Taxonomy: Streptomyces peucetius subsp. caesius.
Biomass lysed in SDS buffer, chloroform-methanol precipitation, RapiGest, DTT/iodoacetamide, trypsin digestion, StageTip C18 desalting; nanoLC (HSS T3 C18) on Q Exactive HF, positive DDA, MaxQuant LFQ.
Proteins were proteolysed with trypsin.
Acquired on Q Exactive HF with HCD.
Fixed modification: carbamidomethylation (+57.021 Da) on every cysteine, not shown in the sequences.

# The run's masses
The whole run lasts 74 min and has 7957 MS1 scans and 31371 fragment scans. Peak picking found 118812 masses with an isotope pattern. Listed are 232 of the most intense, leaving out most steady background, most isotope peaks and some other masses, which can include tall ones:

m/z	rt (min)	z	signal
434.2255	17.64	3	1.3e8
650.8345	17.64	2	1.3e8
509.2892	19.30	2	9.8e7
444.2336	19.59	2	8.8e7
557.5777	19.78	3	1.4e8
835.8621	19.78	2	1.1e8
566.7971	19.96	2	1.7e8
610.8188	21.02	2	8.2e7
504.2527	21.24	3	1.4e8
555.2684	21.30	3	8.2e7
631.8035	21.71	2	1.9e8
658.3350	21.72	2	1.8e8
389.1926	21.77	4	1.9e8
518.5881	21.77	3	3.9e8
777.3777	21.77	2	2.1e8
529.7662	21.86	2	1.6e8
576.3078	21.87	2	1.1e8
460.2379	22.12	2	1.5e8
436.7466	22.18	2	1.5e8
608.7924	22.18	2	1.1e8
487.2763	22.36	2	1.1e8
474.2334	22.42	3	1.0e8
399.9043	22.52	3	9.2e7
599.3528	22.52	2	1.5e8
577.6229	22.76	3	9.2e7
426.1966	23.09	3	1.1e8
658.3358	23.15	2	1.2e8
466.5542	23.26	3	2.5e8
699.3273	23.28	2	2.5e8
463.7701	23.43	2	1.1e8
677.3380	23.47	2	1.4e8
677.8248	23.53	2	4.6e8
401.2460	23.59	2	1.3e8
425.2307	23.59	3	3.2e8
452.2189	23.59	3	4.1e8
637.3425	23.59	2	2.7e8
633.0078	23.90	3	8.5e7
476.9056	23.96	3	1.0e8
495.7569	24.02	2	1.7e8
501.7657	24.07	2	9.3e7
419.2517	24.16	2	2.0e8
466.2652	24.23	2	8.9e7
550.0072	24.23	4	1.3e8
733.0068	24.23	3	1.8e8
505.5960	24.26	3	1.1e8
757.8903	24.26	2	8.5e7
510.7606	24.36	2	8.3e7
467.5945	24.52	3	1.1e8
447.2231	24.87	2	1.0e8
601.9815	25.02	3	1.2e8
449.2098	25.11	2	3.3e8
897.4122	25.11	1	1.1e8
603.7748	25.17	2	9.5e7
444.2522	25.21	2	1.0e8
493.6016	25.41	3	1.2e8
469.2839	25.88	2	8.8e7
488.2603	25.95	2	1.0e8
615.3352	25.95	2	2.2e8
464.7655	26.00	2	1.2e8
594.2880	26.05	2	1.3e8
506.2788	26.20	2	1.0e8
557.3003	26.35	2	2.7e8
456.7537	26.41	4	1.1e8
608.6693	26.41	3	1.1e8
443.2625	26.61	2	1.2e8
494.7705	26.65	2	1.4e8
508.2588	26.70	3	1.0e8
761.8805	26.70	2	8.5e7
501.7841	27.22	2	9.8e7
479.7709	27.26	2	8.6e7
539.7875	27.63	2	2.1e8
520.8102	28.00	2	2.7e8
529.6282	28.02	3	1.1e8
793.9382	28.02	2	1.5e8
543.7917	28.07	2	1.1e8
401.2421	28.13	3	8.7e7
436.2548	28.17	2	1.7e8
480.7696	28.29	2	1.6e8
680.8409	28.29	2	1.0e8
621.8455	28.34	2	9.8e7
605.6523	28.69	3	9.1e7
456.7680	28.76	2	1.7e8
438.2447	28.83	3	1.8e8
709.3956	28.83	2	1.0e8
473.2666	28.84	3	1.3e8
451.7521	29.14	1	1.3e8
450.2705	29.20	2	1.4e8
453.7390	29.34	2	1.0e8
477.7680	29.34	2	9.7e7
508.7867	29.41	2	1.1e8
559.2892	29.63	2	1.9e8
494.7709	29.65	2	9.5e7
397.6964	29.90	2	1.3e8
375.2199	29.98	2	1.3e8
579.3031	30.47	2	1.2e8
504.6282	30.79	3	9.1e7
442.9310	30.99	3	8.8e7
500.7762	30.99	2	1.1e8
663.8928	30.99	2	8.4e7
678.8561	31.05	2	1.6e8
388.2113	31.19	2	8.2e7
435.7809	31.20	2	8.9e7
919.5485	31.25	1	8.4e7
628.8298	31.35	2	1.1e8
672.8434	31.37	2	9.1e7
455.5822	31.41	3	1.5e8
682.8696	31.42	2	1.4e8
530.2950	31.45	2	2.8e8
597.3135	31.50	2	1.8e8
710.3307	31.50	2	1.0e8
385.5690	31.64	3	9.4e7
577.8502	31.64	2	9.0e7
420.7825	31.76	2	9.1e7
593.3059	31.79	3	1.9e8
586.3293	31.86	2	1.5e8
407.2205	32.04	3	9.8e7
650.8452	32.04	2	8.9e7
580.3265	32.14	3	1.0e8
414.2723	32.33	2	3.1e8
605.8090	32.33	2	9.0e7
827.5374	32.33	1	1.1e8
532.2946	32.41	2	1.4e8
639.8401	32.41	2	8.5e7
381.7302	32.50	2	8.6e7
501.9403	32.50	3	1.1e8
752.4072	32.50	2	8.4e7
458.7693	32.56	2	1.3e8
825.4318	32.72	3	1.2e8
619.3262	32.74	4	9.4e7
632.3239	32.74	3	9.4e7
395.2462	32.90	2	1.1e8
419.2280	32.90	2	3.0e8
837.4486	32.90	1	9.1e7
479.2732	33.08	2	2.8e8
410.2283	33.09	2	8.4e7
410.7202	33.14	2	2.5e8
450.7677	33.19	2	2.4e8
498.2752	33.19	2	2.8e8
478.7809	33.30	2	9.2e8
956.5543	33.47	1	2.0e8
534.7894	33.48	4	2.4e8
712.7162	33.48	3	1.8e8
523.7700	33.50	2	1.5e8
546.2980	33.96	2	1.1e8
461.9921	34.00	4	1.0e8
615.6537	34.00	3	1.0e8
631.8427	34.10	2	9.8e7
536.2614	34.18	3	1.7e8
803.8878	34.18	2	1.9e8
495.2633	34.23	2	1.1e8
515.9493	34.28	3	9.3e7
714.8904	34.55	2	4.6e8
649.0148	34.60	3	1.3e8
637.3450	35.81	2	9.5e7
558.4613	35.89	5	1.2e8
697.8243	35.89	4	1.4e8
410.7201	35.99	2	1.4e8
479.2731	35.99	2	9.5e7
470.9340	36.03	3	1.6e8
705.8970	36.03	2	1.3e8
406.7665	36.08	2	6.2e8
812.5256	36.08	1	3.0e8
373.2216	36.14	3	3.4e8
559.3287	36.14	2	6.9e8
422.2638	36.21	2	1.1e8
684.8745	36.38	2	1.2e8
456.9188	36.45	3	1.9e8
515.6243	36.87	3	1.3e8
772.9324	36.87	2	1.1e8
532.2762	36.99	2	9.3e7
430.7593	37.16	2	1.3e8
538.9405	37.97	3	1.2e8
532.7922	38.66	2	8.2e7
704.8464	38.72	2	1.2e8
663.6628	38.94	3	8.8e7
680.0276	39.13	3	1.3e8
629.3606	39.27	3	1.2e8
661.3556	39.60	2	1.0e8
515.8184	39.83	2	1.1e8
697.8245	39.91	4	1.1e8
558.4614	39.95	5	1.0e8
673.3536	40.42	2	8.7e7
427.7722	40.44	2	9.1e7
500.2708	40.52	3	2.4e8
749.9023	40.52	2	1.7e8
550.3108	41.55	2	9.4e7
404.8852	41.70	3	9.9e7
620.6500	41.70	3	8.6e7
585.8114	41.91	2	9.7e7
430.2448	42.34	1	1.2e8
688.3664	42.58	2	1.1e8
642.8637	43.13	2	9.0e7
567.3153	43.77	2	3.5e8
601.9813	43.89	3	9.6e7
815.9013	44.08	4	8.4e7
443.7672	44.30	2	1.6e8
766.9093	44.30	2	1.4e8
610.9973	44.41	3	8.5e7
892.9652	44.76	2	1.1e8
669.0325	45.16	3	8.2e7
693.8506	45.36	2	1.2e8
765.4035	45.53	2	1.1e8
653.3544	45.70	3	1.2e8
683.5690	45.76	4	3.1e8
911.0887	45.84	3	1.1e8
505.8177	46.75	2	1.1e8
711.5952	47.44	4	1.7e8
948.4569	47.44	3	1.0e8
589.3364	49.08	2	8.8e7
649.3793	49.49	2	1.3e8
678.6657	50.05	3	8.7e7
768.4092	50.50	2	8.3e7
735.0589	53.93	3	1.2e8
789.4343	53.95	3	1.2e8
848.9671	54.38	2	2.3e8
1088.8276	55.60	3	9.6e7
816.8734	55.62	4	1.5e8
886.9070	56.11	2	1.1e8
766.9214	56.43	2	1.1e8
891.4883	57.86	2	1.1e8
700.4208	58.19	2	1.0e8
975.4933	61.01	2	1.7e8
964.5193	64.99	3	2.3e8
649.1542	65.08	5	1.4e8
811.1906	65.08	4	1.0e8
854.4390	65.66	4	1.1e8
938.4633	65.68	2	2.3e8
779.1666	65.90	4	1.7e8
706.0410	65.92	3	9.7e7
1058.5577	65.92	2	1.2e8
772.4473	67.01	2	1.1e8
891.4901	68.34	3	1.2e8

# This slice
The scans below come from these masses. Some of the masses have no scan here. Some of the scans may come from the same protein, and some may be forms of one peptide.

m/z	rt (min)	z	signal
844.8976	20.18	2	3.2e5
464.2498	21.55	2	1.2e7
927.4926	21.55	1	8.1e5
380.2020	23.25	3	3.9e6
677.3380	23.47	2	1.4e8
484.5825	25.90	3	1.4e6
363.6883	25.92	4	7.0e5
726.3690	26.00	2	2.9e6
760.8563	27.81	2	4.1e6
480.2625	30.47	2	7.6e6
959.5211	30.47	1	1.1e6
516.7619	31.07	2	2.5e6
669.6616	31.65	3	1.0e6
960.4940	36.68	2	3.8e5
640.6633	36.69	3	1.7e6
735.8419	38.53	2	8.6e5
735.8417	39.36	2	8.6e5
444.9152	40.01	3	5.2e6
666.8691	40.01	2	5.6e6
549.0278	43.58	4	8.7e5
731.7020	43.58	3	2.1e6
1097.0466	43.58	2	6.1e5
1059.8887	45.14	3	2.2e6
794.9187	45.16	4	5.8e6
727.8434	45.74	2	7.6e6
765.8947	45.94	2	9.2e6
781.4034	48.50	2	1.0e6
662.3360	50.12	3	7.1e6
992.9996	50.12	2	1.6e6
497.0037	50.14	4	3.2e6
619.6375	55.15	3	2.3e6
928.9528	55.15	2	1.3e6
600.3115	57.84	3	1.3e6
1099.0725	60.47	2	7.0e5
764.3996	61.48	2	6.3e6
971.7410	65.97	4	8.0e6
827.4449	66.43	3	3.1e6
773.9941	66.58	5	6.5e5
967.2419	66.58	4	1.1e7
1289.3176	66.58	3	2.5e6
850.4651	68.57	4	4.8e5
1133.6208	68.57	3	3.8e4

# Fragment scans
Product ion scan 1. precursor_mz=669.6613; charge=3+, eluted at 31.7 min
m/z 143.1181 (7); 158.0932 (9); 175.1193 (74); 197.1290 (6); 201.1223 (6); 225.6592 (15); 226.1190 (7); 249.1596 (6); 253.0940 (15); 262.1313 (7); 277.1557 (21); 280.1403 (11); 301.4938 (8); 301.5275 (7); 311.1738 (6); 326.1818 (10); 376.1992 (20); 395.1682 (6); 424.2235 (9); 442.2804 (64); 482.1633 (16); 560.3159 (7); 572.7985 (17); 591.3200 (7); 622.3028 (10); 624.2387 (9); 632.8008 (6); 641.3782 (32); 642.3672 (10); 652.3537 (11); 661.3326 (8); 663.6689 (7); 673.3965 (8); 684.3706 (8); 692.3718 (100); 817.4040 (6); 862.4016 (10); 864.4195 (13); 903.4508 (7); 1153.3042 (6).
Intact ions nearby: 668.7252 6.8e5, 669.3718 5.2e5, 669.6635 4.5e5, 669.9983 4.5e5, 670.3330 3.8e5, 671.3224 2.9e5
Candidate sequences:
- AAHDNDPGAVRDDISQGLR (good)
Peak annotations: y1-NH3 (158.0932), y1 (175.1193), internal-IS (201.1223), internal-PGA (226.1190), internal-HD (253.0940), b3-H2O (262.1313), b3 (280.1403), b4 (395.1682), internal-HDND (482.1633), y5 (560.3159), y17 3+ (622.3028), b6 (624.2387), y6 (673.3965), y13 2+ (692.3718), y16 2+ (864.4195), y8 (903.4508)

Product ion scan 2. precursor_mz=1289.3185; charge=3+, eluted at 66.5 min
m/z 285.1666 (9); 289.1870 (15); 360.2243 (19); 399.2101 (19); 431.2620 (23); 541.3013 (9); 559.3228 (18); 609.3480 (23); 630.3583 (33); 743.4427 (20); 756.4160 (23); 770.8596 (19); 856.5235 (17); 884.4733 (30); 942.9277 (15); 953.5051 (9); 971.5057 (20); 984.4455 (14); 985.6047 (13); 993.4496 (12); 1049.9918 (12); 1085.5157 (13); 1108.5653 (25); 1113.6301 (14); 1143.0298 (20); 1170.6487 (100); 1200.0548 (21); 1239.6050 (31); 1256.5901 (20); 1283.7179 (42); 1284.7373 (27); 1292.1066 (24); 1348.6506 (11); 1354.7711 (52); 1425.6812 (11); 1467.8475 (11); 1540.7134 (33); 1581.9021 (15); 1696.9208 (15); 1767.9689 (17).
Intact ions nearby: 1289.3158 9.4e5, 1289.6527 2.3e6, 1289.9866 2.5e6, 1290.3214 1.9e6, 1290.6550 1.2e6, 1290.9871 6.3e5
Candidate sequences:
- AGRNPLFQSHMWDGSAETLADNLAIGQELLAQAAAAK (firm)
Peak annotations: b3 (285.1666), y3 (289.1870), y4 (360.2243), b4 (399.2101), y5 (431.2620), y6 (559.3228), b6 (609.3480), y7 (630.3583), y8 (743.4427), b7 (756.4160), b13 2+ (770.8596), y9 (856.5235), b8 (884.4733), b17 2+ (942.9277), b9 (971.5057), b18-H2O 2+ (984.4455), b18 2+ (993.4496), b19 2+ (1049.9918), b20 2+ (1085.5157), b10 (1108.5653), y11 (1113.6301), b21 2+ (1143.0298), y12 (1170.6487), b22 2+ (1200.0548), b11 (1239.6050), b23 2+ (1256.5901), b24 2+ (1292.1066), b25 2+ (1348.6506), y14 (1354.7711), b12 (1425.6812), y15 (1467.8475), b13 (1540.7134), y16 (1581.9021), y17 (1696.9208), y18 (1767.9689)

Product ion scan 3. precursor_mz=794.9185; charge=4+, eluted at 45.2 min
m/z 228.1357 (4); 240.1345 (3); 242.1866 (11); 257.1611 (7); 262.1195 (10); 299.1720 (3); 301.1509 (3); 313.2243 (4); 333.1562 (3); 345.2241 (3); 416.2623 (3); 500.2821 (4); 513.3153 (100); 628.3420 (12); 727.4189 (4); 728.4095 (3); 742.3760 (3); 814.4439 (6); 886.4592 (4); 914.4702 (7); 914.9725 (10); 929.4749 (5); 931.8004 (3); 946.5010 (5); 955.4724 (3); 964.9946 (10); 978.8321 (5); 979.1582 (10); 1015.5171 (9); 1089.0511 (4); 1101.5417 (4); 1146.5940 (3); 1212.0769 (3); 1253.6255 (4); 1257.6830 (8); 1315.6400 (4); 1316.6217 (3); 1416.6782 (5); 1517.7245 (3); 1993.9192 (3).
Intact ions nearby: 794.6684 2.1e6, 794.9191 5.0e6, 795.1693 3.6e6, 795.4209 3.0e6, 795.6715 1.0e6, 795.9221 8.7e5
Candidate sequences:
- LKAAASKAEEFTTGGFRPVIGDDSVDPAAVR at M+1 (good)
Peak annotations: internal-PAA (240.1345), b2 (242.1866), y5 2+ (257.1611), internal-GGF (262.1195), internal-AAAS (301.1509), b3 (313.2243), y3 (345.2241), y4 (416.2623), b10 2+ (500.2821), y5 (513.3153), y6 (628.3420), y7 (727.4189), y8 (814.4439), y18 2+ (914.4702), y18 2+ iso1 (914.9725), y9 (929.4749), y19 2+ (964.9946), y29 3+ (978.8321), y29 3+ iso1 (979.1582), y20 2+ (1015.5171), y21 2+ (1089.0511), y24 2+ (1253.6255)

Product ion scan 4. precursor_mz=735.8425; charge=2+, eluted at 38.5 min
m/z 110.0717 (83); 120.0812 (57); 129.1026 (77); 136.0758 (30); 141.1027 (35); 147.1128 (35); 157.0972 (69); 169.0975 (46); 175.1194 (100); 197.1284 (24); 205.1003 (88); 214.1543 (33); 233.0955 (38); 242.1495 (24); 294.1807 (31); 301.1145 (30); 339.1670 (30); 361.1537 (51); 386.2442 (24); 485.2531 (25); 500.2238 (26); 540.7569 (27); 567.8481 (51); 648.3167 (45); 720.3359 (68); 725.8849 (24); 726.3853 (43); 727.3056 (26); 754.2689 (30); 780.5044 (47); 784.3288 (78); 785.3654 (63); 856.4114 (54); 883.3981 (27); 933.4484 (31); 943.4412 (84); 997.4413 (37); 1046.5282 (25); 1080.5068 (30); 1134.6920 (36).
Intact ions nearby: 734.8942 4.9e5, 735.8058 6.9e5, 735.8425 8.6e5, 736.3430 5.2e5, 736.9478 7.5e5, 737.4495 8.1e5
Candidate sequences:
- TMQLNVGGNM(+15.99)DFK (firm)
From: Inositol-3-phosphate synthase (OGH68_18540, A0ABY6I8E6)
Peak annotations: Imm-F (120.0812), y1-H2O (129.1026), y1 (147.1128), a2 (205.1003), b2 (233.0955), y2 (294.1807), b3 (361.1537), y7-CH4SO (720.3359), y6 (727.3056), y7 (784.3288), y8 (883.3981), y9-CH4SO (933.4484), y9 (997.4413), y10-CH4SO (1046.5282)

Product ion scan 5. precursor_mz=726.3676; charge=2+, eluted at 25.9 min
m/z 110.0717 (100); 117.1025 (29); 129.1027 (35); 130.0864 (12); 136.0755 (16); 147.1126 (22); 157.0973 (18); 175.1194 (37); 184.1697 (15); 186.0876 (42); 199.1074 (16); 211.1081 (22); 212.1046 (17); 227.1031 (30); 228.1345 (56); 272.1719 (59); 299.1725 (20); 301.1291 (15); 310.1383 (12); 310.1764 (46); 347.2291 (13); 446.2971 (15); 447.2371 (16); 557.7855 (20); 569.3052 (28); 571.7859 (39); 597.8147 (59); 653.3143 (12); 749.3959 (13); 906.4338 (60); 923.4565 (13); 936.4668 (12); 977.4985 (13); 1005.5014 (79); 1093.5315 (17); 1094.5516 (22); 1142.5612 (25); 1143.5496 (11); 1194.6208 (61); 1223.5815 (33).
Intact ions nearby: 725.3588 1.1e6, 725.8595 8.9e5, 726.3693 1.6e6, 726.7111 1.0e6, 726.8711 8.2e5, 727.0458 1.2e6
Candidate sequences:
- YNRETLEVHYK (good)
Peak annotations: Imm-H (110.0717), y1-H2O (129.1027), y1-NH3 (130.0864), Imm-Y (136.0755), y1 (147.1126), y2 (310.1764), y3 (447.2371), b9 2+ (571.7859), b10 2+ (653.3143), b7 (906.4338), b8 (1005.5014), b9 (1142.5612)

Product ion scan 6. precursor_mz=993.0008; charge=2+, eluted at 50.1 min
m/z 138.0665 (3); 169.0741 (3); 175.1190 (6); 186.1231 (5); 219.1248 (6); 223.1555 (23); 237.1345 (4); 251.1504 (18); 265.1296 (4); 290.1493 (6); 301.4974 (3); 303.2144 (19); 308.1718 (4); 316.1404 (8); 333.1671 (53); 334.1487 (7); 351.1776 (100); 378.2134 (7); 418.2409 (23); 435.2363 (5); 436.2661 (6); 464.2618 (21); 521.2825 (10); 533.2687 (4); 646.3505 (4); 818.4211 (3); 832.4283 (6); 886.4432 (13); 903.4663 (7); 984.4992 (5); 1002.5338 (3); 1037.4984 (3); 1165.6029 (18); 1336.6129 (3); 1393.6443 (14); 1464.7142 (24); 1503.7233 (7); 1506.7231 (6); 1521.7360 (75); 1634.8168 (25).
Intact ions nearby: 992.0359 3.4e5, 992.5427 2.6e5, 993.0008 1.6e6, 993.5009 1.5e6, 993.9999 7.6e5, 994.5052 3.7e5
Candidate sequences:
- NVHIGPSDYVAWLDDRK (firm)
From: Inositol-3-phosphate synthase (OGH68_18540, A0ABY6I8E6)
Peak annotations: a2 (186.1231), internal-HI-CO (223.1555), internal-VH (237.1345), internal-HI (251.1504), y2 (303.2144), internal-HIG (308.1718), b3-H2O (333.1671), b3-NH3 (334.1487), b3 (351.1776), y3 (418.2409), a4 (436.2661), b4 (464.2618), b5 (521.2825), y4 (533.2687), y5 (646.3505), y6 (832.4283), y15 2+ (886.4432), y7 (903.4663), y8 (1002.5338), y9 (1165.6029), y12 (1464.7142), y13-H2O (1503.7233), y13 (1521.7360), y14 (1634.8168)

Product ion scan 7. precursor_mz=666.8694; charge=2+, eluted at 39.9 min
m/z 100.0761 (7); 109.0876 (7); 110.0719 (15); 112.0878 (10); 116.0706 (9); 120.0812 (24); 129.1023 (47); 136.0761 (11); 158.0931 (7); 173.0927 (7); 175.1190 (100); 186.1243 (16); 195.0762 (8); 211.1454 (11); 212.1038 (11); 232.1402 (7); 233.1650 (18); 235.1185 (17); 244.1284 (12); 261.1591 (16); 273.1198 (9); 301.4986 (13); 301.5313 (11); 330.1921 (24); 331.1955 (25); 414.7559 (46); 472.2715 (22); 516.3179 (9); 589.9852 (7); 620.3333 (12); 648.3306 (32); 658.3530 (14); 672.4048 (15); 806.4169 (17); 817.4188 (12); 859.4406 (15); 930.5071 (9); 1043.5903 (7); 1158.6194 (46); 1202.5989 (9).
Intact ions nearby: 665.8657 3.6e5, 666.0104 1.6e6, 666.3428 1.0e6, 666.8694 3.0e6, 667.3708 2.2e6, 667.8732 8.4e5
Candidate sequences:
- LFEDRGVILDR (firm)
From: Inositol-3-phosphate synthase (OGH68_18540, A0ABY6I8E6)
Peak annotations: Imm-R-NH3 (112.0878), Imm-F (120.0812), y1-NH3 (158.0931), y1 (175.1190), a2 (233.1650), b2 (261.1591), y2-NH3 (273.1198), y7 2+ (414.7559), y8 2+ (472.2715), y4 (516.3179), precursor-NH3 2+ (658.3530), y6 (672.4048), b7 (817.4188), b8 (930.5071), b9 (1043.5903), b10 (1158.6194)

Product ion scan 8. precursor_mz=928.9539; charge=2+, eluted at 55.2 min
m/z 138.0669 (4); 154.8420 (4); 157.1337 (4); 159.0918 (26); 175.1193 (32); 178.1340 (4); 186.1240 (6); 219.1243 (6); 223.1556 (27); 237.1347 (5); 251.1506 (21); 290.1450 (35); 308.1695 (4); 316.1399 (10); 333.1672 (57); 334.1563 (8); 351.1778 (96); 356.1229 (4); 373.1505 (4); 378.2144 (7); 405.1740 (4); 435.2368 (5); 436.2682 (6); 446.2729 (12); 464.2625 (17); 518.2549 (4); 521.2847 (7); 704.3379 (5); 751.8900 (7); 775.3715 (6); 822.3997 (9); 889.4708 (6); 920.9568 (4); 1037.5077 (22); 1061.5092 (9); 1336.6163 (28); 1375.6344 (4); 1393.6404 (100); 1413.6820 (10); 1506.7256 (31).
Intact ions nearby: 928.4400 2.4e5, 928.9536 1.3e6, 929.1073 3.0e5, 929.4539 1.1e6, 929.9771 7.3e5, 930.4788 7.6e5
Compared with scan 6, this peptide measures about 128.09 Da lighter. Shared peaks include scan 6's b3, b4 and b5. Moved by the same mass: that scan's y2 to 175.1193 (y1 here), y3 to 290.1450 (y2 here), y4 to 405.1740 (y3 here), y5 to 518.2549 (y4 here), y6 to 704.3379 (y5 here).
Candidate sequences:
- NVHIGPSDYVAWLDDR (firm)
From: Inositol-3-phosphate synthase (OGH68_18540, A0ABY6I8E6)
Peak annotations: Imm-W (159.0918), y1 (175.1193), a2 (186.1240), internal-HI-CO (223.1556), internal-VH (237.1347), internal-HI (251.1506), y2 (290.1450), internal-HIG (308.1695), b3-H2O (333.1672), b3 (351.1778), y3 (405.1740), a4 (436.2682), b4 (464.2625), y4 (518.2549), b5 (521.2847), y5 (704.3379), y6 (775.3715), y14 2+ (822.3997), y8 (1037.5077), y11 (1336.6163), y12-H2O (1375.6344), y12 (1393.6404), y13 (1506.7256)

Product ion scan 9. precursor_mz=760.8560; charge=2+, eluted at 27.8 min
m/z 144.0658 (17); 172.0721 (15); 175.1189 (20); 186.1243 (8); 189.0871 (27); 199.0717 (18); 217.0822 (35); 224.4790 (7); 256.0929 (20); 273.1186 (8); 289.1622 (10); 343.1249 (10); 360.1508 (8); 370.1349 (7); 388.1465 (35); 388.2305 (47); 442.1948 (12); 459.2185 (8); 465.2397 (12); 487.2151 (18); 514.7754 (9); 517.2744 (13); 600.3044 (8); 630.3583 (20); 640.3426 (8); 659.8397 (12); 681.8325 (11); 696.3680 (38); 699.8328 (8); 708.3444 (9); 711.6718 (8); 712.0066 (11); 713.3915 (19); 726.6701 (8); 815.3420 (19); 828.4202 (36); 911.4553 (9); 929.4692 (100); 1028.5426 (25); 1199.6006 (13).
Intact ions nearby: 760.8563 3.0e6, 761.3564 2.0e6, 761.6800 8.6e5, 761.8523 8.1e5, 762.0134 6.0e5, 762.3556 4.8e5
Candidate sequences: no reliable match

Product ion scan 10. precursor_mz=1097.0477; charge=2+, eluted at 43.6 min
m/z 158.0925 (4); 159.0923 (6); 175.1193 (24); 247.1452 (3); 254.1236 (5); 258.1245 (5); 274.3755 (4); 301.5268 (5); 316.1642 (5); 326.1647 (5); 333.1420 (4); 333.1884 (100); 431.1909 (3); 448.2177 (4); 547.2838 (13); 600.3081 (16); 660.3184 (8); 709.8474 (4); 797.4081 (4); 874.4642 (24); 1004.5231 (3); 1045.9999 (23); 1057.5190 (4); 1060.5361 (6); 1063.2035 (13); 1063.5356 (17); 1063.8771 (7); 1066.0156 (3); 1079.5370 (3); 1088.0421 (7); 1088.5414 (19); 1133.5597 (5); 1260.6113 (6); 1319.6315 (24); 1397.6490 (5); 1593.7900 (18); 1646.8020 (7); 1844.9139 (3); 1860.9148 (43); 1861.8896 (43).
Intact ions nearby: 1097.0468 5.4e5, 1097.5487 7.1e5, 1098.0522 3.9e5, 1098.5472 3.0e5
Candidate sequences:
- AWWRPVHAEADVVEVDGTR (firm)
Peak annotations: y1-NH3 (158.0925), Imm-W (159.0923), y1 (175.1193), b2 (258.1245), y3-NH3 (316.1642), y3 (333.1884), y4-NH3 (431.1909), y4 (448.2177), y5 (547.2838), b4 (600.3081), b11 2+ (660.3184), b12 2+ (709.8474), y8 (874.4642), b8 (1004.5231), y10 (1060.5361), precursor-H2O 2+ (1088.0421), precursor-NH3 2+ (1088.5414), b9 (1133.5597), y12 (1260.6113), b11 (1319.6315), y15 (1593.7900), b14 (1646.8020), b16 (1860.9148)

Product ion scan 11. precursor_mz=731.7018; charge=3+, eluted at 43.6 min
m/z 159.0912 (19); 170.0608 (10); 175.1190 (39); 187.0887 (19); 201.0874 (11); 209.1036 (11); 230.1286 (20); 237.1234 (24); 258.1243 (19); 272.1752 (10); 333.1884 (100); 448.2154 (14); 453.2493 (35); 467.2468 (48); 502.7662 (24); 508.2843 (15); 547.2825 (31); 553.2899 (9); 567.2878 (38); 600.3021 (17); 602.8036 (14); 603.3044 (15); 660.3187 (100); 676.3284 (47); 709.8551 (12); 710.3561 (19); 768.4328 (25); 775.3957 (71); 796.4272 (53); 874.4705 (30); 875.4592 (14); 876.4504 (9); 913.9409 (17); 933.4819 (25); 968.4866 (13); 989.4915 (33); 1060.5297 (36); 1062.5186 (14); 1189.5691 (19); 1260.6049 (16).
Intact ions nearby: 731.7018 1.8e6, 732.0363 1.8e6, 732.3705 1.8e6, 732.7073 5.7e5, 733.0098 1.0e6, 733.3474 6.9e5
Same neutral mass as scan 10, at another charge and at about the same time. The peaks in common include that scan's b12 2+, y1, y3, y4, y5, y8, y10 and y12.
Candidate sequences:
- AWWRPVHAEADVVEVDGTR (firm)
Peak annotations: Imm-W (159.0912), y1 (175.1190), internal-AE (201.0874), internal-HA (209.1036), a2 (230.1286), b2 (258.1243), y3 (333.1884), y4 (448.2154), b7 2+ (467.2468), b8 2+ (502.7662), y5 (547.2825), b9 2+ (567.2878), b4 (600.3021), b10 2+ (602.8036), b10 2+ iso1 (603.3044), b11 2+ (660.3187), y6 (676.3284), b12 2+ (709.8551), b12 2+ iso1 (710.3561), a6 (768.4328), y7 (775.3957), b6 (796.4272), y8 (874.4705), y16 2+ (875.4592), b7 (933.4819), y17 2+ (968.4866), y9 (989.4915), y10 (1060.5297), y11 (1189.5691), y12 (1260.6049)

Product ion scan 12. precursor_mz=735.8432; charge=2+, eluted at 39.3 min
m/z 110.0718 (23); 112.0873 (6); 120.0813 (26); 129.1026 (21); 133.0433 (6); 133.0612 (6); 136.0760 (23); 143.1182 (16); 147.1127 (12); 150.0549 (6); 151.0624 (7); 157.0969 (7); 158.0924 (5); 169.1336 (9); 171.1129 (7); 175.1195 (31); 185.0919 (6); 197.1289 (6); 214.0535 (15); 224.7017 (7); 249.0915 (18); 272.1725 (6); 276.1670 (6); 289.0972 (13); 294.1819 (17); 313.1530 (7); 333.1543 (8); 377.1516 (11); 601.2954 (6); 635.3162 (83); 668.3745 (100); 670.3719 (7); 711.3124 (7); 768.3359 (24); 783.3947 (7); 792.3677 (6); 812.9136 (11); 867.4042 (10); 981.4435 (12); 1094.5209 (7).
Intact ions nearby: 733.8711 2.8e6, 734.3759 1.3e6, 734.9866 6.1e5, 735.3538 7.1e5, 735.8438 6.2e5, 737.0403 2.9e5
Candidate sequences:
- TM(+15.99)QLNVGGNMDFK (firm)
From: Inositol-3-phosphate synthase (OGH68_18540, A0ABY6I8E6)
Peak annotations: Imm-F (120.0813), y1-H2O (129.1026), y1 (147.1127), b2-CH4SO (185.0919), b2 (249.0915), y2 (294.1819), b3-CH4SO (313.1530), b3 (377.1516), y6 (711.3124), y7 (768.3359), y8 (867.4042), y9 (981.4435), y10 (1094.5209)

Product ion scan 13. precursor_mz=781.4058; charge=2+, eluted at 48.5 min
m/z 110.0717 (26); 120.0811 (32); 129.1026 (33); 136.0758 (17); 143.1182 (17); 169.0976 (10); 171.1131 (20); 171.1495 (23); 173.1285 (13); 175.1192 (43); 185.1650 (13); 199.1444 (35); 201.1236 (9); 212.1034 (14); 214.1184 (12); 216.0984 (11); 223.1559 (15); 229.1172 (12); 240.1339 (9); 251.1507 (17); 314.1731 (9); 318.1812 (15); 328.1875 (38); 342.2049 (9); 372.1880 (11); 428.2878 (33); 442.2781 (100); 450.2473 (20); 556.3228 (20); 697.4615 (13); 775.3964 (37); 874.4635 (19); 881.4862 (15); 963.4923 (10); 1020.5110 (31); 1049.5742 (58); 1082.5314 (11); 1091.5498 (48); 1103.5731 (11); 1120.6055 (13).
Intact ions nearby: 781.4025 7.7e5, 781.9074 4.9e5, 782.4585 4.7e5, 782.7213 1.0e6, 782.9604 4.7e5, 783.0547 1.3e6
Candidate sequences:
- VNTGVAGGEIVDAFGR (good)
Peak annotations: Imm-F (120.0811), y1 (175.1192), b2 (214.1184), internal-IVD (328.1875), internal-EIV (342.2049), b4 (372.1880), y4 (450.2473), y9 (963.4923), y10 (1020.5110), y11 (1091.5498)

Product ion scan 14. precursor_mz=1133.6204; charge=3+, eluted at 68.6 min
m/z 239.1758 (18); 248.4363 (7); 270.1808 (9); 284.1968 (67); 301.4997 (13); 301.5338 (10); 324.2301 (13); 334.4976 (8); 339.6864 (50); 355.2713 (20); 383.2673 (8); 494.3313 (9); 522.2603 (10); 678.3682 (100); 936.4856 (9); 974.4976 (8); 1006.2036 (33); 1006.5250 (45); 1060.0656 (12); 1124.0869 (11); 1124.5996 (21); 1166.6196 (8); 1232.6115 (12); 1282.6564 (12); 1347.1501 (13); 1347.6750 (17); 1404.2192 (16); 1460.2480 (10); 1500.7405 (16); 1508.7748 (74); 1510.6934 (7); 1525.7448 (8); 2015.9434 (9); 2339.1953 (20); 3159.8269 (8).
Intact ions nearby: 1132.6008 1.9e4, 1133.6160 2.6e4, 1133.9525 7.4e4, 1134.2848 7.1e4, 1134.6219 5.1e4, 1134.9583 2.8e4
Candidate sequences:
- IGIVPLLETTDELKAADVILEGMLADPSYRR (tentative)
Peak annotations: internal-GIV (270.1808), b3 (284.1968), y5 2+ (339.6864), a4 (355.2713), b4 (383.2673), y5 (678.3682), y20 2+ (1124.0869), y23 2+ (1282.6564), y24 2+ (1347.1501), y26 2+ (1460.2480), y27 2+ (1508.7748)

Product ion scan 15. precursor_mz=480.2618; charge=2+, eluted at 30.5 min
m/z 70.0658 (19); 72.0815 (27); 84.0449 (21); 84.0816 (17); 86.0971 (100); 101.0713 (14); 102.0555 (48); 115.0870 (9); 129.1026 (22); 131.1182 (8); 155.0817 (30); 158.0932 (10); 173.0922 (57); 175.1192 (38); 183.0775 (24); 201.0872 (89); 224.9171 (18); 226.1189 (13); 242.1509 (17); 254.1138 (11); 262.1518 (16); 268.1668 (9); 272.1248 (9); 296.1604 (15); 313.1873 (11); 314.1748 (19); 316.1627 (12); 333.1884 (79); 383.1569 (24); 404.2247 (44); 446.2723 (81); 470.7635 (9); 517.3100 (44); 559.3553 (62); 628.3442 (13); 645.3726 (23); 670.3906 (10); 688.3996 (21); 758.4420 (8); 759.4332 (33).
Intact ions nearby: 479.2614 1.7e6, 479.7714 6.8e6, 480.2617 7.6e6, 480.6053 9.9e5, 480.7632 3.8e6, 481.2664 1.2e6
Candidate sequences:
- EAAELLASR (firm)
Peak annotations: Imm-E-H2O (84.0449), Imm-L/I (86.0971), a1 (102.0555), y1-NH3 (158.0932), a2 (173.0922), y1 (175.1192), b2-H2O (183.0775), b2 (201.0872), b3-H2O (254.1138), y2 (262.1518), b3 (272.1248), y3-NH3 (316.1627), y3 (333.1884), b4-H2O (383.1569), y4 (446.2723), y5 (559.3553), y6-H2O (670.3906), y6 (688.3996), y7 (759.4332)

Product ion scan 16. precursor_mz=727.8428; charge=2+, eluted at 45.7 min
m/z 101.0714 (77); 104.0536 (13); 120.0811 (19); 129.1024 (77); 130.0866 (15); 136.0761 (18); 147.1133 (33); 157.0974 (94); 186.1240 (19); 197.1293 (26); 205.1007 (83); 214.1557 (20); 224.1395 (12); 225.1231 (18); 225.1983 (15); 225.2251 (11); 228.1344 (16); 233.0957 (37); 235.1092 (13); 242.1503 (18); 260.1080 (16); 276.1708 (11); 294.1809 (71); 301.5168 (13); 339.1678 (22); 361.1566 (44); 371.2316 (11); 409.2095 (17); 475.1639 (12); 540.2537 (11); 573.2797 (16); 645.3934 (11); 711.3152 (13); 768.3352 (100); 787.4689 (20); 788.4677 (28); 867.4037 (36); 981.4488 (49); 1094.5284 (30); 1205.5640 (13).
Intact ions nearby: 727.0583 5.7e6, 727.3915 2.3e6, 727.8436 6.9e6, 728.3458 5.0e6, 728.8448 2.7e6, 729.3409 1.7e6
Relative to scan 4, the neutral mass is about 16.00 Da lighter. Recurring here: scan 4's b2, b3, y1 and y2. Moved by the same mass: scan 4's y6 to 711.3152, y7 to 768.3352, y8 to 867.4037, y9 to 981.4488.
Candidate sequences:
- TMQLNVGGNMDFK (firm)
From: Inositol-3-phosphate synthase (OGH68_18540, A0ABY6I8E6)
Peak annotations: Imm-Q (101.0714), Imm-M (104.0536), Imm-F (120.0811), y1-H2O (129.1024), y1-NH3 (130.0866), y1 (147.1133), internal-VG (157.0974), a2 (205.1007), internal-QL-CO (214.1557), internal-LN (228.1344), b2 (233.0957), internal-QL (242.1503), internal-MQ (260.1080), y2-H2O (276.1708), y2 (294.1809), b3 (361.1566), y3 (409.2095), y4 (540.2537), y6 (711.3152), y7 (768.3352), y8 (867.4037), y9 (981.4488), y10 (1094.5284), y11-NH3 (1205.5640)

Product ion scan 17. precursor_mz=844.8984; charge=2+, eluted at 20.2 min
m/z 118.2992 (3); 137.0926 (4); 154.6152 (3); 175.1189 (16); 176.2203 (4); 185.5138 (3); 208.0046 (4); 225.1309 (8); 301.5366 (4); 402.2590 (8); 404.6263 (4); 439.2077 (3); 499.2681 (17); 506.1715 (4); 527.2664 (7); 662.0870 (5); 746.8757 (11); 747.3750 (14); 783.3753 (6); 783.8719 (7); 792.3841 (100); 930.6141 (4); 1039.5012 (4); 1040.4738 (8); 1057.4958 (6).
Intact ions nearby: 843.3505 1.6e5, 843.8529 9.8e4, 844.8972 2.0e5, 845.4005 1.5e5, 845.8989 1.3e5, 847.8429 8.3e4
Candidate sequences: none found

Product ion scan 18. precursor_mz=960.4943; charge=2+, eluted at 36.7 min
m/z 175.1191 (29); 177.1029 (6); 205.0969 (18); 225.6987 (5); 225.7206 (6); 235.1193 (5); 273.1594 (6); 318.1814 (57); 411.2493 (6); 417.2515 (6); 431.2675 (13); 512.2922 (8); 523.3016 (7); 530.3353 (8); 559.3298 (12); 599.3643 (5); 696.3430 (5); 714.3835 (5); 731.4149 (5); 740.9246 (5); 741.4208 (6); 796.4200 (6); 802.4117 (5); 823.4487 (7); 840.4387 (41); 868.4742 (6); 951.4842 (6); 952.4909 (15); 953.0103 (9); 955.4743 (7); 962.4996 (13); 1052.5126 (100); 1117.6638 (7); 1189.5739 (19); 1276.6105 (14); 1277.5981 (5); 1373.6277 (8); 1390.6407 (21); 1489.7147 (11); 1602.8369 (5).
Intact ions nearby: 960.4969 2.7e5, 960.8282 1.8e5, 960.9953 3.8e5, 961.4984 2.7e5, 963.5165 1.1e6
Candidate sequences:
- GFLIVNSHPDGAAETVHR (firm)
Peak annotations: y1 (175.1191), a2 (177.1029), b2 (205.0969), internal-HP (235.1193), b3 (318.1814), y3 (411.2493), b4 (431.2675), y4 (512.2922), b5 (530.3353), b14-NH3 2+ (696.3430), b7-NH3 (714.3835), b7 (731.4149), y8 (840.4387), b8 (868.4742), precursor-H2O 2+ (951.4842), y9 (955.4743), y10 (1052.5126), y11 (1189.5739), y12 (1276.6105), y13-NH3 (1373.6277), y13 (1390.6407), y14 (1489.7147)

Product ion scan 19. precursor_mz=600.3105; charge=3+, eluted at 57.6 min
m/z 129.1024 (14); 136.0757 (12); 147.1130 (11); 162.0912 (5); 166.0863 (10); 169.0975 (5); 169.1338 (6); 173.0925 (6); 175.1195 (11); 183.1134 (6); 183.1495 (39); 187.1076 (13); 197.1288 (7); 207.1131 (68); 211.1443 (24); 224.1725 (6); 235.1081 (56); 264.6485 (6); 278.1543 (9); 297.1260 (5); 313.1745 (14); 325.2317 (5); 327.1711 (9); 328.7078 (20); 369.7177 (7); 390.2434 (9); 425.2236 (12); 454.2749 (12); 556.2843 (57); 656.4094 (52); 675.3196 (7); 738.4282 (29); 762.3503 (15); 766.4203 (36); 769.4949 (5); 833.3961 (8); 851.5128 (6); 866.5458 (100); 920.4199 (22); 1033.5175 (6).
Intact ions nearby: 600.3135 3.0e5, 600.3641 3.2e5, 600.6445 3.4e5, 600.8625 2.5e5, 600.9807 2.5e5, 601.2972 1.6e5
Candidate sequences:
- DRGIGGPILSASSYFMK (firm)
From: Inositol-3-phosphate synthase (OGH68_18540, A0ABY6I8E6)
Peak annotations: y1-H2O (129.1024), Imm-Y (136.0757), y1 (147.1130), y2 (278.1543), b7 2+ (327.1711), y3 (425.2236), b6 (556.2843), y5 (675.3196), a8 (738.4282), y6 (762.3503), b8 (766.4203), y7 (833.3961), y8 (920.4199)

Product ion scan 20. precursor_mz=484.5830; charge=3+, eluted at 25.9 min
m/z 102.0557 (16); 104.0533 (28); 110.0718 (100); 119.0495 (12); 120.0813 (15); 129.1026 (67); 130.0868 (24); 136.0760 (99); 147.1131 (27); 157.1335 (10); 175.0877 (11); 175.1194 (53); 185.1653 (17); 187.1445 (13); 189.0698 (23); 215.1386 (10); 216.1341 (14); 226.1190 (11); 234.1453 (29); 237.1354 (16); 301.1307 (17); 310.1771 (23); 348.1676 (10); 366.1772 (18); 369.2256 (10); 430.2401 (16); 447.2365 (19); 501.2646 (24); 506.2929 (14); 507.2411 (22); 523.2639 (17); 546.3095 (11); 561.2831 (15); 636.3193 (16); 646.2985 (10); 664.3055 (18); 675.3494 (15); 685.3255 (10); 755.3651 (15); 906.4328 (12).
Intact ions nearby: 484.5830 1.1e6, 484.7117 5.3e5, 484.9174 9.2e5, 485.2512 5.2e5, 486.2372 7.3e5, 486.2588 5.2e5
Same neutral mass as scan 5, in a different charge state and at about the same time. The peaks in common include that scan's b7, y1, y2 and y3.
Candidate sequences:
- YNRETLEVHYK (firm)
Peak annotations: Imm-E (102.0557), Imm-H (110.0718), y1-H2O (129.1026), y1-NH3 (130.0868), Imm-Y (136.0760), y1 (147.1131), internal-TL-CO (187.1445), internal-TL (215.1386), internal-VH (237.1354), internal-HY (301.1307), y2 (310.1771), internal-EVH-H2O (348.1676), internal-EVH (366.1772), y3 (447.2365), y4 (546.3095), y10-NH3 2+ (636.3193), b5-H2O (646.2985), b5 (664.3055), y5 (675.3494), b7 (906.4328)

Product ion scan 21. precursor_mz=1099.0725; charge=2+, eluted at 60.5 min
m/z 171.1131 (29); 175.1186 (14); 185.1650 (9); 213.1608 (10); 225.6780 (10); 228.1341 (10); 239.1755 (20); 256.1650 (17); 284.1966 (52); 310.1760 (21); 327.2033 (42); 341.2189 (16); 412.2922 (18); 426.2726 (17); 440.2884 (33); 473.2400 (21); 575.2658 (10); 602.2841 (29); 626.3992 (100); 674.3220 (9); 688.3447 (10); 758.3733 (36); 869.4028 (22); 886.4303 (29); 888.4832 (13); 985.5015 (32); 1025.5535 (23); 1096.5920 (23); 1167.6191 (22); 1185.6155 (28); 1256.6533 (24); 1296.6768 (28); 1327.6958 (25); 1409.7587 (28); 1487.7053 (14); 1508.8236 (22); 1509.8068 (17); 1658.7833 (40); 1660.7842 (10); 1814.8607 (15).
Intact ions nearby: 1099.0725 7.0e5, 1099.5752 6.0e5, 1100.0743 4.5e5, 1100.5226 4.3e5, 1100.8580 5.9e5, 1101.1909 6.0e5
Candidate sequences:
- VAIVGVGNCAASLVQGVEYYK (firm)
From: Inositol-3-phosphate synthase (OGH68_18540, A0ABY6I8E6)
Peak annotations: b2 (171.1131), internal-IV-CO (185.1650), internal-IV (213.1608), internal-VQ (228.1341), internal-VGV (256.1650), b3 (284.1966), y2 (310.1760), internal-LVQ (341.2189), a5 (412.2922), b5 (440.2884), y3 (473.2400), y4 (602.2841), y6 (758.3733), y7-NH3 (869.4028), y7 (886.4303), y8 (985.5015), y10 (1185.6155), y11 (1256.6533), y12 (1327.6958), y15 (1658.7833), y17 (1814.8607)

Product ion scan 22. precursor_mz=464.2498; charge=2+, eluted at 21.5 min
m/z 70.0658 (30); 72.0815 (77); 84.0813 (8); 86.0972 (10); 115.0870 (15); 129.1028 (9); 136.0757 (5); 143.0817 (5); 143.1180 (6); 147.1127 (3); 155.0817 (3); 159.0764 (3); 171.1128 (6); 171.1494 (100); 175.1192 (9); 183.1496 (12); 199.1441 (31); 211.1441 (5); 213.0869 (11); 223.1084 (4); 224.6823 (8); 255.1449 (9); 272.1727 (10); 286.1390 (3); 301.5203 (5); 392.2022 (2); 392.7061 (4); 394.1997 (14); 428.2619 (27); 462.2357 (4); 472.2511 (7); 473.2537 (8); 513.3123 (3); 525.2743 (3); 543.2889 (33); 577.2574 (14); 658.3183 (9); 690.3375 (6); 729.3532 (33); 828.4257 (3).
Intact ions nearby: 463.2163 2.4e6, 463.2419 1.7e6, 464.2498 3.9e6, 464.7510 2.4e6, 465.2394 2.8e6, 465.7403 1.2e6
Candidate sequences:
- VVADN(+0.98)GVPR (firm)
Peak annotations: Imm-P (70.0658), Imm-V (72.0815), internal-VA-CO (143.1180), internal-VA (171.1128), a2 (171.1494), y1 (175.1192), b2 (199.1441), y2-NH3 (255.1449), y2 (272.1727), internal-VAD (286.1390), y4 (428.2619), y5 (543.2889), y6 (658.3183), y7 (729.3532), y8 (828.4257)

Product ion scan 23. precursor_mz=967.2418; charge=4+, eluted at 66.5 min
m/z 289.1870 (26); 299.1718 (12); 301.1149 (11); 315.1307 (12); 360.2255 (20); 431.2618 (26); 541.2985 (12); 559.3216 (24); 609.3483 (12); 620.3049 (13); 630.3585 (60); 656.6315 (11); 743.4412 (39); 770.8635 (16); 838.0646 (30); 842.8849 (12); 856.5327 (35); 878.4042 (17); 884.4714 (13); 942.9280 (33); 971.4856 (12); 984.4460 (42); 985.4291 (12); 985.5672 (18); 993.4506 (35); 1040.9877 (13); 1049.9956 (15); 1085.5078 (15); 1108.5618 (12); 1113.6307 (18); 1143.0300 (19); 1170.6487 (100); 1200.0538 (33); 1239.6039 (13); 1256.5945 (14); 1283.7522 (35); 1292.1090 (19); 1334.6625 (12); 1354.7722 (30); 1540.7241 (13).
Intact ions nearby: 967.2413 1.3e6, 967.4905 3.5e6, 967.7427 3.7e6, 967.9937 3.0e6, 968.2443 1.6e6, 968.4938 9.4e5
The same neutral mass as scan 2, at another charge and at about the same time. Recurring here: scan 2's y5, y6, y7, y8, y9, y11, y12 and y14.
Candidate sequences:
- AGRNPLFQSHMWDGSAETLADNLAIGQELLAQAAAAK (firm)
Peak annotations: y3 (289.1870), internal-NLA (299.1718), internal-ADN (301.1149), internal-GQE (315.1307), y4 (360.2255), y5 (431.2618), y6 (559.3216), b6 (609.3483), b11 2+ (620.3049), y7 (630.3585), y8 (743.4412), b13 2+ (770.8635), b23 3+ (838.0646), b15 2+ (842.8849), y9 (856.5327), b16 2+ (878.4042), b8 (884.4714), b17 2+ (942.9280), b18-H2O 2+ (984.4460), y10 (985.5672), b18 2+ (993.4506), b19-H2O 2+ (1040.9877), b19 2+ (1049.9956), b20 2+ (1085.5078), b10 (1108.5618), y11 (1113.6307), b21 2+ (1143.0300), y12 (1170.6487), b22 2+ (1200.0538), b11 (1239.6039), b23 2+ (1256.5945), y13 (1283.7522), b24 2+ (1292.1090), y14 (1354.7722), b13 (1540.7241)

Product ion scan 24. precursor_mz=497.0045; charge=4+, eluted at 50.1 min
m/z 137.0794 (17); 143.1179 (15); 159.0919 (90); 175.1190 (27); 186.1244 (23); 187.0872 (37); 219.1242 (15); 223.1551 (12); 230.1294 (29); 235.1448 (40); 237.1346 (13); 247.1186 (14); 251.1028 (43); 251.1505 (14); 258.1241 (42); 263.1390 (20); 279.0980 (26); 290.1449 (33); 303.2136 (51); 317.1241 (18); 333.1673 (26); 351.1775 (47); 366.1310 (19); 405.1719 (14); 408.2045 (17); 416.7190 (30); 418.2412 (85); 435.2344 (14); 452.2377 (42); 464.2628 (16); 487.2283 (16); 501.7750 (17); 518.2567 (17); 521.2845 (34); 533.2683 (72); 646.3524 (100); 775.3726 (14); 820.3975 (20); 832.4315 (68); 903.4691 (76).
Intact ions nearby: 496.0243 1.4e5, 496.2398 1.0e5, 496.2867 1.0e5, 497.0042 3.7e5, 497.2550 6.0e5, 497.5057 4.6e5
The same neutral mass as scan 6, in a different charge state and at about the same time. Shared peaks include scan 6's b4, b5, y2, y3, y4, y5, y6 and y7.
Candidate sequences:
- NVHIGPSDYVAWLDDRK (firm)
From: Inositol-3-phosphate synthase (OGH68_18540, A0ABY6I8E6)
Peak annotations: Imm-W (159.0919), a2 (186.1244), internal-HI-CO (223.1551), internal-AW-CO (230.1294), internal-YV-CO (235.1448), internal-VH (237.1346), internal-DY-CO (251.1028), internal-HI (251.1505), internal-AW (258.1241), internal-YV (263.1390), internal-DY (279.0980), y2 (303.2136), b3-H2O (333.1673), b3 (351.1775), internal-SDY (366.1310), y6-NH3 2+ (408.2045), y6 2+ (416.7190), y3 (418.2412), y7 2+ (452.2377), b4 (464.2628), y8 2+ (501.7750), b5 (521.2845), y4 (533.2683), y5 (646.3524), b14-H2O 2+ (775.3726), b8 (820.3975), y6 (832.4315), y7 (903.4691)

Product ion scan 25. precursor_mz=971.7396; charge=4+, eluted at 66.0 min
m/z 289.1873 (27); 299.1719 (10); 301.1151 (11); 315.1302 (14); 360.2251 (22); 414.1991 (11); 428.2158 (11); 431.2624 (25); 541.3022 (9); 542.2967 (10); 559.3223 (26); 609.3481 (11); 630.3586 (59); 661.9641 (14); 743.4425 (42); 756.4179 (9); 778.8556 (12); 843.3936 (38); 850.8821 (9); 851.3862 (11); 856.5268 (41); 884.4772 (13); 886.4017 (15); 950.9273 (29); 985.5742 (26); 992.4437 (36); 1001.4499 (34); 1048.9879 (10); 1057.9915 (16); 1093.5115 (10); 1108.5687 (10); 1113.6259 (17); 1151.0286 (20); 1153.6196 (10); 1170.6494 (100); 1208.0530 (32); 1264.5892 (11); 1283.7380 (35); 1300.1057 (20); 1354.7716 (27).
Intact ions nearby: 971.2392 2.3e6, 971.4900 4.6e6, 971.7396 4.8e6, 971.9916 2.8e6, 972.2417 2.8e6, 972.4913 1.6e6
Candidate sequences:
- AGRNPLFQSHM(+15.99)WDGSAETLADNLAIGQELLAQAAAAK at M+2 (firm)
Peak annotations: y3 (289.1873), internal-NLA (299.1719), internal-ADN (301.1151), internal-GQE (315.1302), y4 (360.2251), internal-LADN (414.1991), internal-IGQE (428.2158), y5 (431.2624), y6-NH3 (542.2967), y6 (559.3223), b6 (609.3481), y7 (630.3586), y8 (743.4425), b7 (756.4179), b13 2+ (778.8556), b23 3+ (843.3936), b15 2+ (850.8821), b15 2+ iso1 (851.3862), y9 (856.5268), b8 (884.4772), b16 2+ (886.4017), b17 2+ (950.9273), y10 (985.5742), b18-H2O 2+ (992.4437), b18 2+ (1001.4499), b19-H2O 2+ (1048.9879), b19 2+ (1057.9915), b20 2+ (1093.5115), b10 (1108.5687), y11 (1113.6259), b21 2+ (1151.0286), y12-NH3 (1153.6196), y12 (1170.6494), b22 2+ (1208.0530), b23 2+ (1264.5892), y13 (1283.7380), b24 2+ (1300.1057), y14 (1354.7716)

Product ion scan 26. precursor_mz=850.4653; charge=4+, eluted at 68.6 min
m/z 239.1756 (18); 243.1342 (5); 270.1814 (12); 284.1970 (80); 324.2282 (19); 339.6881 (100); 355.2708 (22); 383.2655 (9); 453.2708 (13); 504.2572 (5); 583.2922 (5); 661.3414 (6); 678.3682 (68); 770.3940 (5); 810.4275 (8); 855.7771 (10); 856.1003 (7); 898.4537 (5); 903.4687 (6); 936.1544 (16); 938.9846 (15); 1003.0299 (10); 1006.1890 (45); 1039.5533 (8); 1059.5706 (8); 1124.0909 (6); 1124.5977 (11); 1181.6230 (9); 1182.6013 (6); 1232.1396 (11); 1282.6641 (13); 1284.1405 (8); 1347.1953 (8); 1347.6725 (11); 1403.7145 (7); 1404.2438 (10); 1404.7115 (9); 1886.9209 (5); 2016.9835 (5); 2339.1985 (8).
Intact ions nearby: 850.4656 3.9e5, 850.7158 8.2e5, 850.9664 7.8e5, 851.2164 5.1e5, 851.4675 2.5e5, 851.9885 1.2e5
Candidate sequences:
- IGIVPLLETTDELKAADVILEGMLADPSYRR (firm)
Peak annotations: internal-LE (243.1342), internal-GIV (270.1814), b3 (284.1970), internal-PLL (324.2282), y5 2+ (339.6881), a4 (355.2708), b4 (383.2655), internal-PLLE (453.2708), internal-PSYR (504.2572), y10 2+ (583.2922), y5-NH3 (661.3414), y5 (678.3682), y14 2+ (810.4275), y24 3+ (898.4537), y16 2+ (903.4687), y25 3+ (936.1544), y17 2+ (938.9846), y18 2+ (1003.0299), y27 3+ (1006.1890), y19 2+ (1059.5706), y20 2+ (1124.0909), y20 2+ iso1 (1124.5977), y21 2+ (1181.6230), y22 2+ (1232.1396), y23 2+ (1282.6641), y24 2+ (1347.1953), y25 2+ (1403.7145)

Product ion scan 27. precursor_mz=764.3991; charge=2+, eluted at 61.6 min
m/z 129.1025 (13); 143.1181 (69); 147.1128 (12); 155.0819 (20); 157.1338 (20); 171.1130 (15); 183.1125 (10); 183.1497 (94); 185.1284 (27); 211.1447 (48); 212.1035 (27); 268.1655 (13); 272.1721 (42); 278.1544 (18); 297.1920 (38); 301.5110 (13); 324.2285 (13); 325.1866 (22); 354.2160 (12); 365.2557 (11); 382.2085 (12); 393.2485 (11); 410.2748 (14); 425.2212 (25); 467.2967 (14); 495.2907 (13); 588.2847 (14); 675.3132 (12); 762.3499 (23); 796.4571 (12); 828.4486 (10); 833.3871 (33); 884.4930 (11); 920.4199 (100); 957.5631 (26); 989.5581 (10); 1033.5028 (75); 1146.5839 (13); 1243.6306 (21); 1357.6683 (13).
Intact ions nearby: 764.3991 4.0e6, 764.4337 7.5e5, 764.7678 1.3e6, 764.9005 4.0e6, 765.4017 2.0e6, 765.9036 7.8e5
Against scan 19, this peptide measures about 271.13 Da lighter. Recurring here: that scan's y1, y2, y3, y5, y6, y7 and y8. Shifted by that mass: that scan's b8 to 495.2907 (b6 here).
Candidate sequences:
- GIGGPILSASSYFMK (firm)
From: Inositol-3-phosphate synthase (OGH68_18540, A0ABY6I8E6)
Peak annotations: y1-H2O (129.1025), a2 (143.1181), y1 (147.1128), internal-GP (155.0819), b2 (171.1130), internal-PI-CO (183.1497), internal-PI (211.1447), internal-GGP (212.1035), internal-GPI (268.1655), y2 (278.1544), internal-PIL (324.2285), internal-IGGP (325.1866), a5 (354.2160), b5 (382.2085), y3 (425.2212), a6 (467.2967), b6 (495.2907), y4 (588.2847), y5 (675.3132), y6 (762.3499), y7 (833.3871), y8 (920.4199), y9 (1033.5028), y10 (1146.5839), y11 (1243.6306)

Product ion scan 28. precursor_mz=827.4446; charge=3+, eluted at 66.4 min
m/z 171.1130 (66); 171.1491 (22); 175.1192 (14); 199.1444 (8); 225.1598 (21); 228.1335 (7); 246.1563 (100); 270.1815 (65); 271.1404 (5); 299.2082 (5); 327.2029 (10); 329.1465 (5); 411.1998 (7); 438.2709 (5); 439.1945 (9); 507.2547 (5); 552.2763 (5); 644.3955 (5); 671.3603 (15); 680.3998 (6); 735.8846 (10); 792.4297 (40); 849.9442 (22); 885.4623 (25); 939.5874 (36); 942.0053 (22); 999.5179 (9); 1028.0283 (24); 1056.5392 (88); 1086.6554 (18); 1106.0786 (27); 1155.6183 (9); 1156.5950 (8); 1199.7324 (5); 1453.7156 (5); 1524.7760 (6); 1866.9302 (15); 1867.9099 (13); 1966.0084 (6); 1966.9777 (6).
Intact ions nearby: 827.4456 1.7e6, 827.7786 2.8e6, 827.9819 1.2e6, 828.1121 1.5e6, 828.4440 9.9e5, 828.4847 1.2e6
Candidate sequences:
- AVVVGGDLADLEAGLAALAAGREDAR (firm)
Peak annotations: b2 (171.1130), internal-VV-CO (171.1491), y1 (175.1192), internal-VV (199.1444), y2 (246.1563), b3 (270.1815), internal-AALA (327.2029), internal-VGGD (329.1465), y14 2+ (671.3603), y15 2+ (735.8846), y16 2+ (792.4297), y17 2+ (849.9442), y18 2+ (885.4623), y19 2+ (942.0053), y20 2+ (999.5179), y21 2+ (1028.0283), y22 2+ (1056.5392), y23 2+ (1106.0786), y24 2+ (1155.6183)
Probable second peptide in the scan: VGNANLFPVVAALELK [z=2] - b3 (271.1404), y6 (644.3955), y9 (939.5874), y10 (1086.6554)

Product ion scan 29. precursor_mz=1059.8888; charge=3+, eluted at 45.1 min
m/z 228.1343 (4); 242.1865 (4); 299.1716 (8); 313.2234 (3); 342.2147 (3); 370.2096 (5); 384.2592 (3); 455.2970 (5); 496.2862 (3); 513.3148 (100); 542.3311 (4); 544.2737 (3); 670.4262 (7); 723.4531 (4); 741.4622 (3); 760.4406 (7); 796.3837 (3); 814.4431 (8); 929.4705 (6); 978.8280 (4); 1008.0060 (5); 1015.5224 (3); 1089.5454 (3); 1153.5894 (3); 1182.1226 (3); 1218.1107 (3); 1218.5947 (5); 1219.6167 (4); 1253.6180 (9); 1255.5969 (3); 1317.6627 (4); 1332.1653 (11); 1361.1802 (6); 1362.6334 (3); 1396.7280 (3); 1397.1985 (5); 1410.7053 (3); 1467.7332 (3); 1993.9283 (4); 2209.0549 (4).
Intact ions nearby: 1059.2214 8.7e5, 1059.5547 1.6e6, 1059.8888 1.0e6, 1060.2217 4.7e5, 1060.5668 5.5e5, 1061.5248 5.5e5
Candidate sequences:
- LKAAASKAEEFTTGGFRPVIGDDSVDPAAVR at M+2 (good)
Peak annotations: b2 (242.1865), b3 (313.2234), internal-KAAA (342.2147), b4 (384.2592), b5 (455.2970), y5-NH3 (496.2862), y5 (513.3148), b6 (542.3311), b7 (670.4262), b8-H2O (723.4531), b8 (741.4622), y8 (814.4431), y9 (929.4705), y29 3+ (978.8280), y20 2+ (1015.5224), y24 2+ (1253.6180), y25 2+ (1317.6627), b26 2+ (1332.1653), y26 2+ (1361.1802), y29 2+ (1467.7332)

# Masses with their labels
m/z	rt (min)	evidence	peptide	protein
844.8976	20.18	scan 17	unknown	-
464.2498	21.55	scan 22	VVADN(+0.98)GVPR	-
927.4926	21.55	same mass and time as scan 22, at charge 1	VVADN(+0.98)GVPR	-
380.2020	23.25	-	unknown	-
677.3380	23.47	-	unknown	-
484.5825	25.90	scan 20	YNRETLEVHYK	-
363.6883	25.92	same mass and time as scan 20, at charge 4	YNRETLEVHYK	-
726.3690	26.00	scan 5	YNRETLEVHYK	-
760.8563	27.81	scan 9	unknown	-
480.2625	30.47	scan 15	EAAELLASR	-
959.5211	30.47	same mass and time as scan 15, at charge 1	EAAELLASR	-
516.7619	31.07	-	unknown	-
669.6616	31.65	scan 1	AAHDNDPGAVRDDISQGLR	-
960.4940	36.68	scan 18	GFLIVNSHPDGAAETVHR	-
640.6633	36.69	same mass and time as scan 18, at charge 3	GFLIVNSHPDGAAETVHR	-
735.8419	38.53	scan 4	TMQLNVGGNM(+15.99)DFK	Inositol-3-phosphate synthase (A0ABY6I8E6)
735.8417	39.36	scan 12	TM(+15.99)QLNVGGNMDFK	Inositol-3-phosphate synthase (A0ABY6I8E6)
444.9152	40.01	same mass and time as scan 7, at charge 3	LFEDRGVILDR	Inositol-3-phosphate synthase (A0ABY6I8E6)
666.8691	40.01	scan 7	LFEDRGVILDR	Inositol-3-phosphate synthase (A0ABY6I8E6)
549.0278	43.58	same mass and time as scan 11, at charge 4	AWWRPVHAEADVVEVDGTR	-
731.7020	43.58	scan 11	AWWRPVHAEADVVEVDGTR	-
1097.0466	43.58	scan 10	AWWRPVHAEADVVEVDGTR	-
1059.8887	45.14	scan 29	LKAAASKAEEFTTGGFRPVIGDDSVDPAAVR at M+2	-
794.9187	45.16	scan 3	LKAAASKAEEFTTGGFRPVIGDDSVDPAAVR at M+1	-
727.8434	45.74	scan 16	TMQLNVGGNMDFK	Inositol-3-phosphate synthase (A0ABY6I8E6)
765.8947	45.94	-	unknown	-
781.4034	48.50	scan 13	VNTGVAGGEIVDAFGR	-
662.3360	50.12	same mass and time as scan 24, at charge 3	NVHIGPSDYVAWLDDRK	Inositol-3-phosphate synthase (A0ABY6I8E6)
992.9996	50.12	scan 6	NVHIGPSDYVAWLDDRK	Inositol-3-phosphate synthase (A0ABY6I8E6)
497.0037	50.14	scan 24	NVHIGPSDYVAWLDDRK	Inositol-3-phosphate synthase (A0ABY6I8E6)
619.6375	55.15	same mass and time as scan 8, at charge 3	NVHIGPSDYVAWLDDR	Inositol-3-phosphate synthase (A0ABY6I8E6)
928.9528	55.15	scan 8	NVHIGPSDYVAWLDDR	Inositol-3-phosphate synthase (A0ABY6I8E6)
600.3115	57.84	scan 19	DRGIGGPILSASSYFMK	Inositol-3-phosphate synthase (A0ABY6I8E6)
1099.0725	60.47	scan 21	VAIVGVGNCAASLVQGVEYYK	Inositol-3-phosphate synthase (A0ABY6I8E6)
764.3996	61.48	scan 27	GIGGPILSASSYFMK	Inositol-3-phosphate synthase (A0ABY6I8E6)
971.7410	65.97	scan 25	AGRNPLFQSHM(+15.99)WDGSAETLADNLAIGQELLAQAAAAK at M+2	-
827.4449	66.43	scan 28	AVVVGGDLADLEAGLAALAAGREDAR	-
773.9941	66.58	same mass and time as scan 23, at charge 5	AGRNPLFQSHMWDGSAETLADNLAIGQELLAQAAAAK	-
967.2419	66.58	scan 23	AGRNPLFQSHMWDGSAETLADNLAIGQELLAQAAAAK	-
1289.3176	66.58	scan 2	AGRNPLFQSHMWDGSAETLADNLAIGQELLAQAAAAK	-
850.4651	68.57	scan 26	IGIVPLLETTDELKAADVILEGMLADPSYRR	-
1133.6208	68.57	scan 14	IGIVPLLETTDELKAADVILEGMLADPSYRR (uncertain)	-

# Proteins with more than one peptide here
- Scans 4, 6, 7, 8, 12, 16, 19, 21, 24 and 27: 7 peptides of Inositol-3-phosphate synthase (OGH68_18540, A0ABY6I8E6). These scans cover residues 6-26, 202-225, 257-273 and 319-335 of its 360 residues.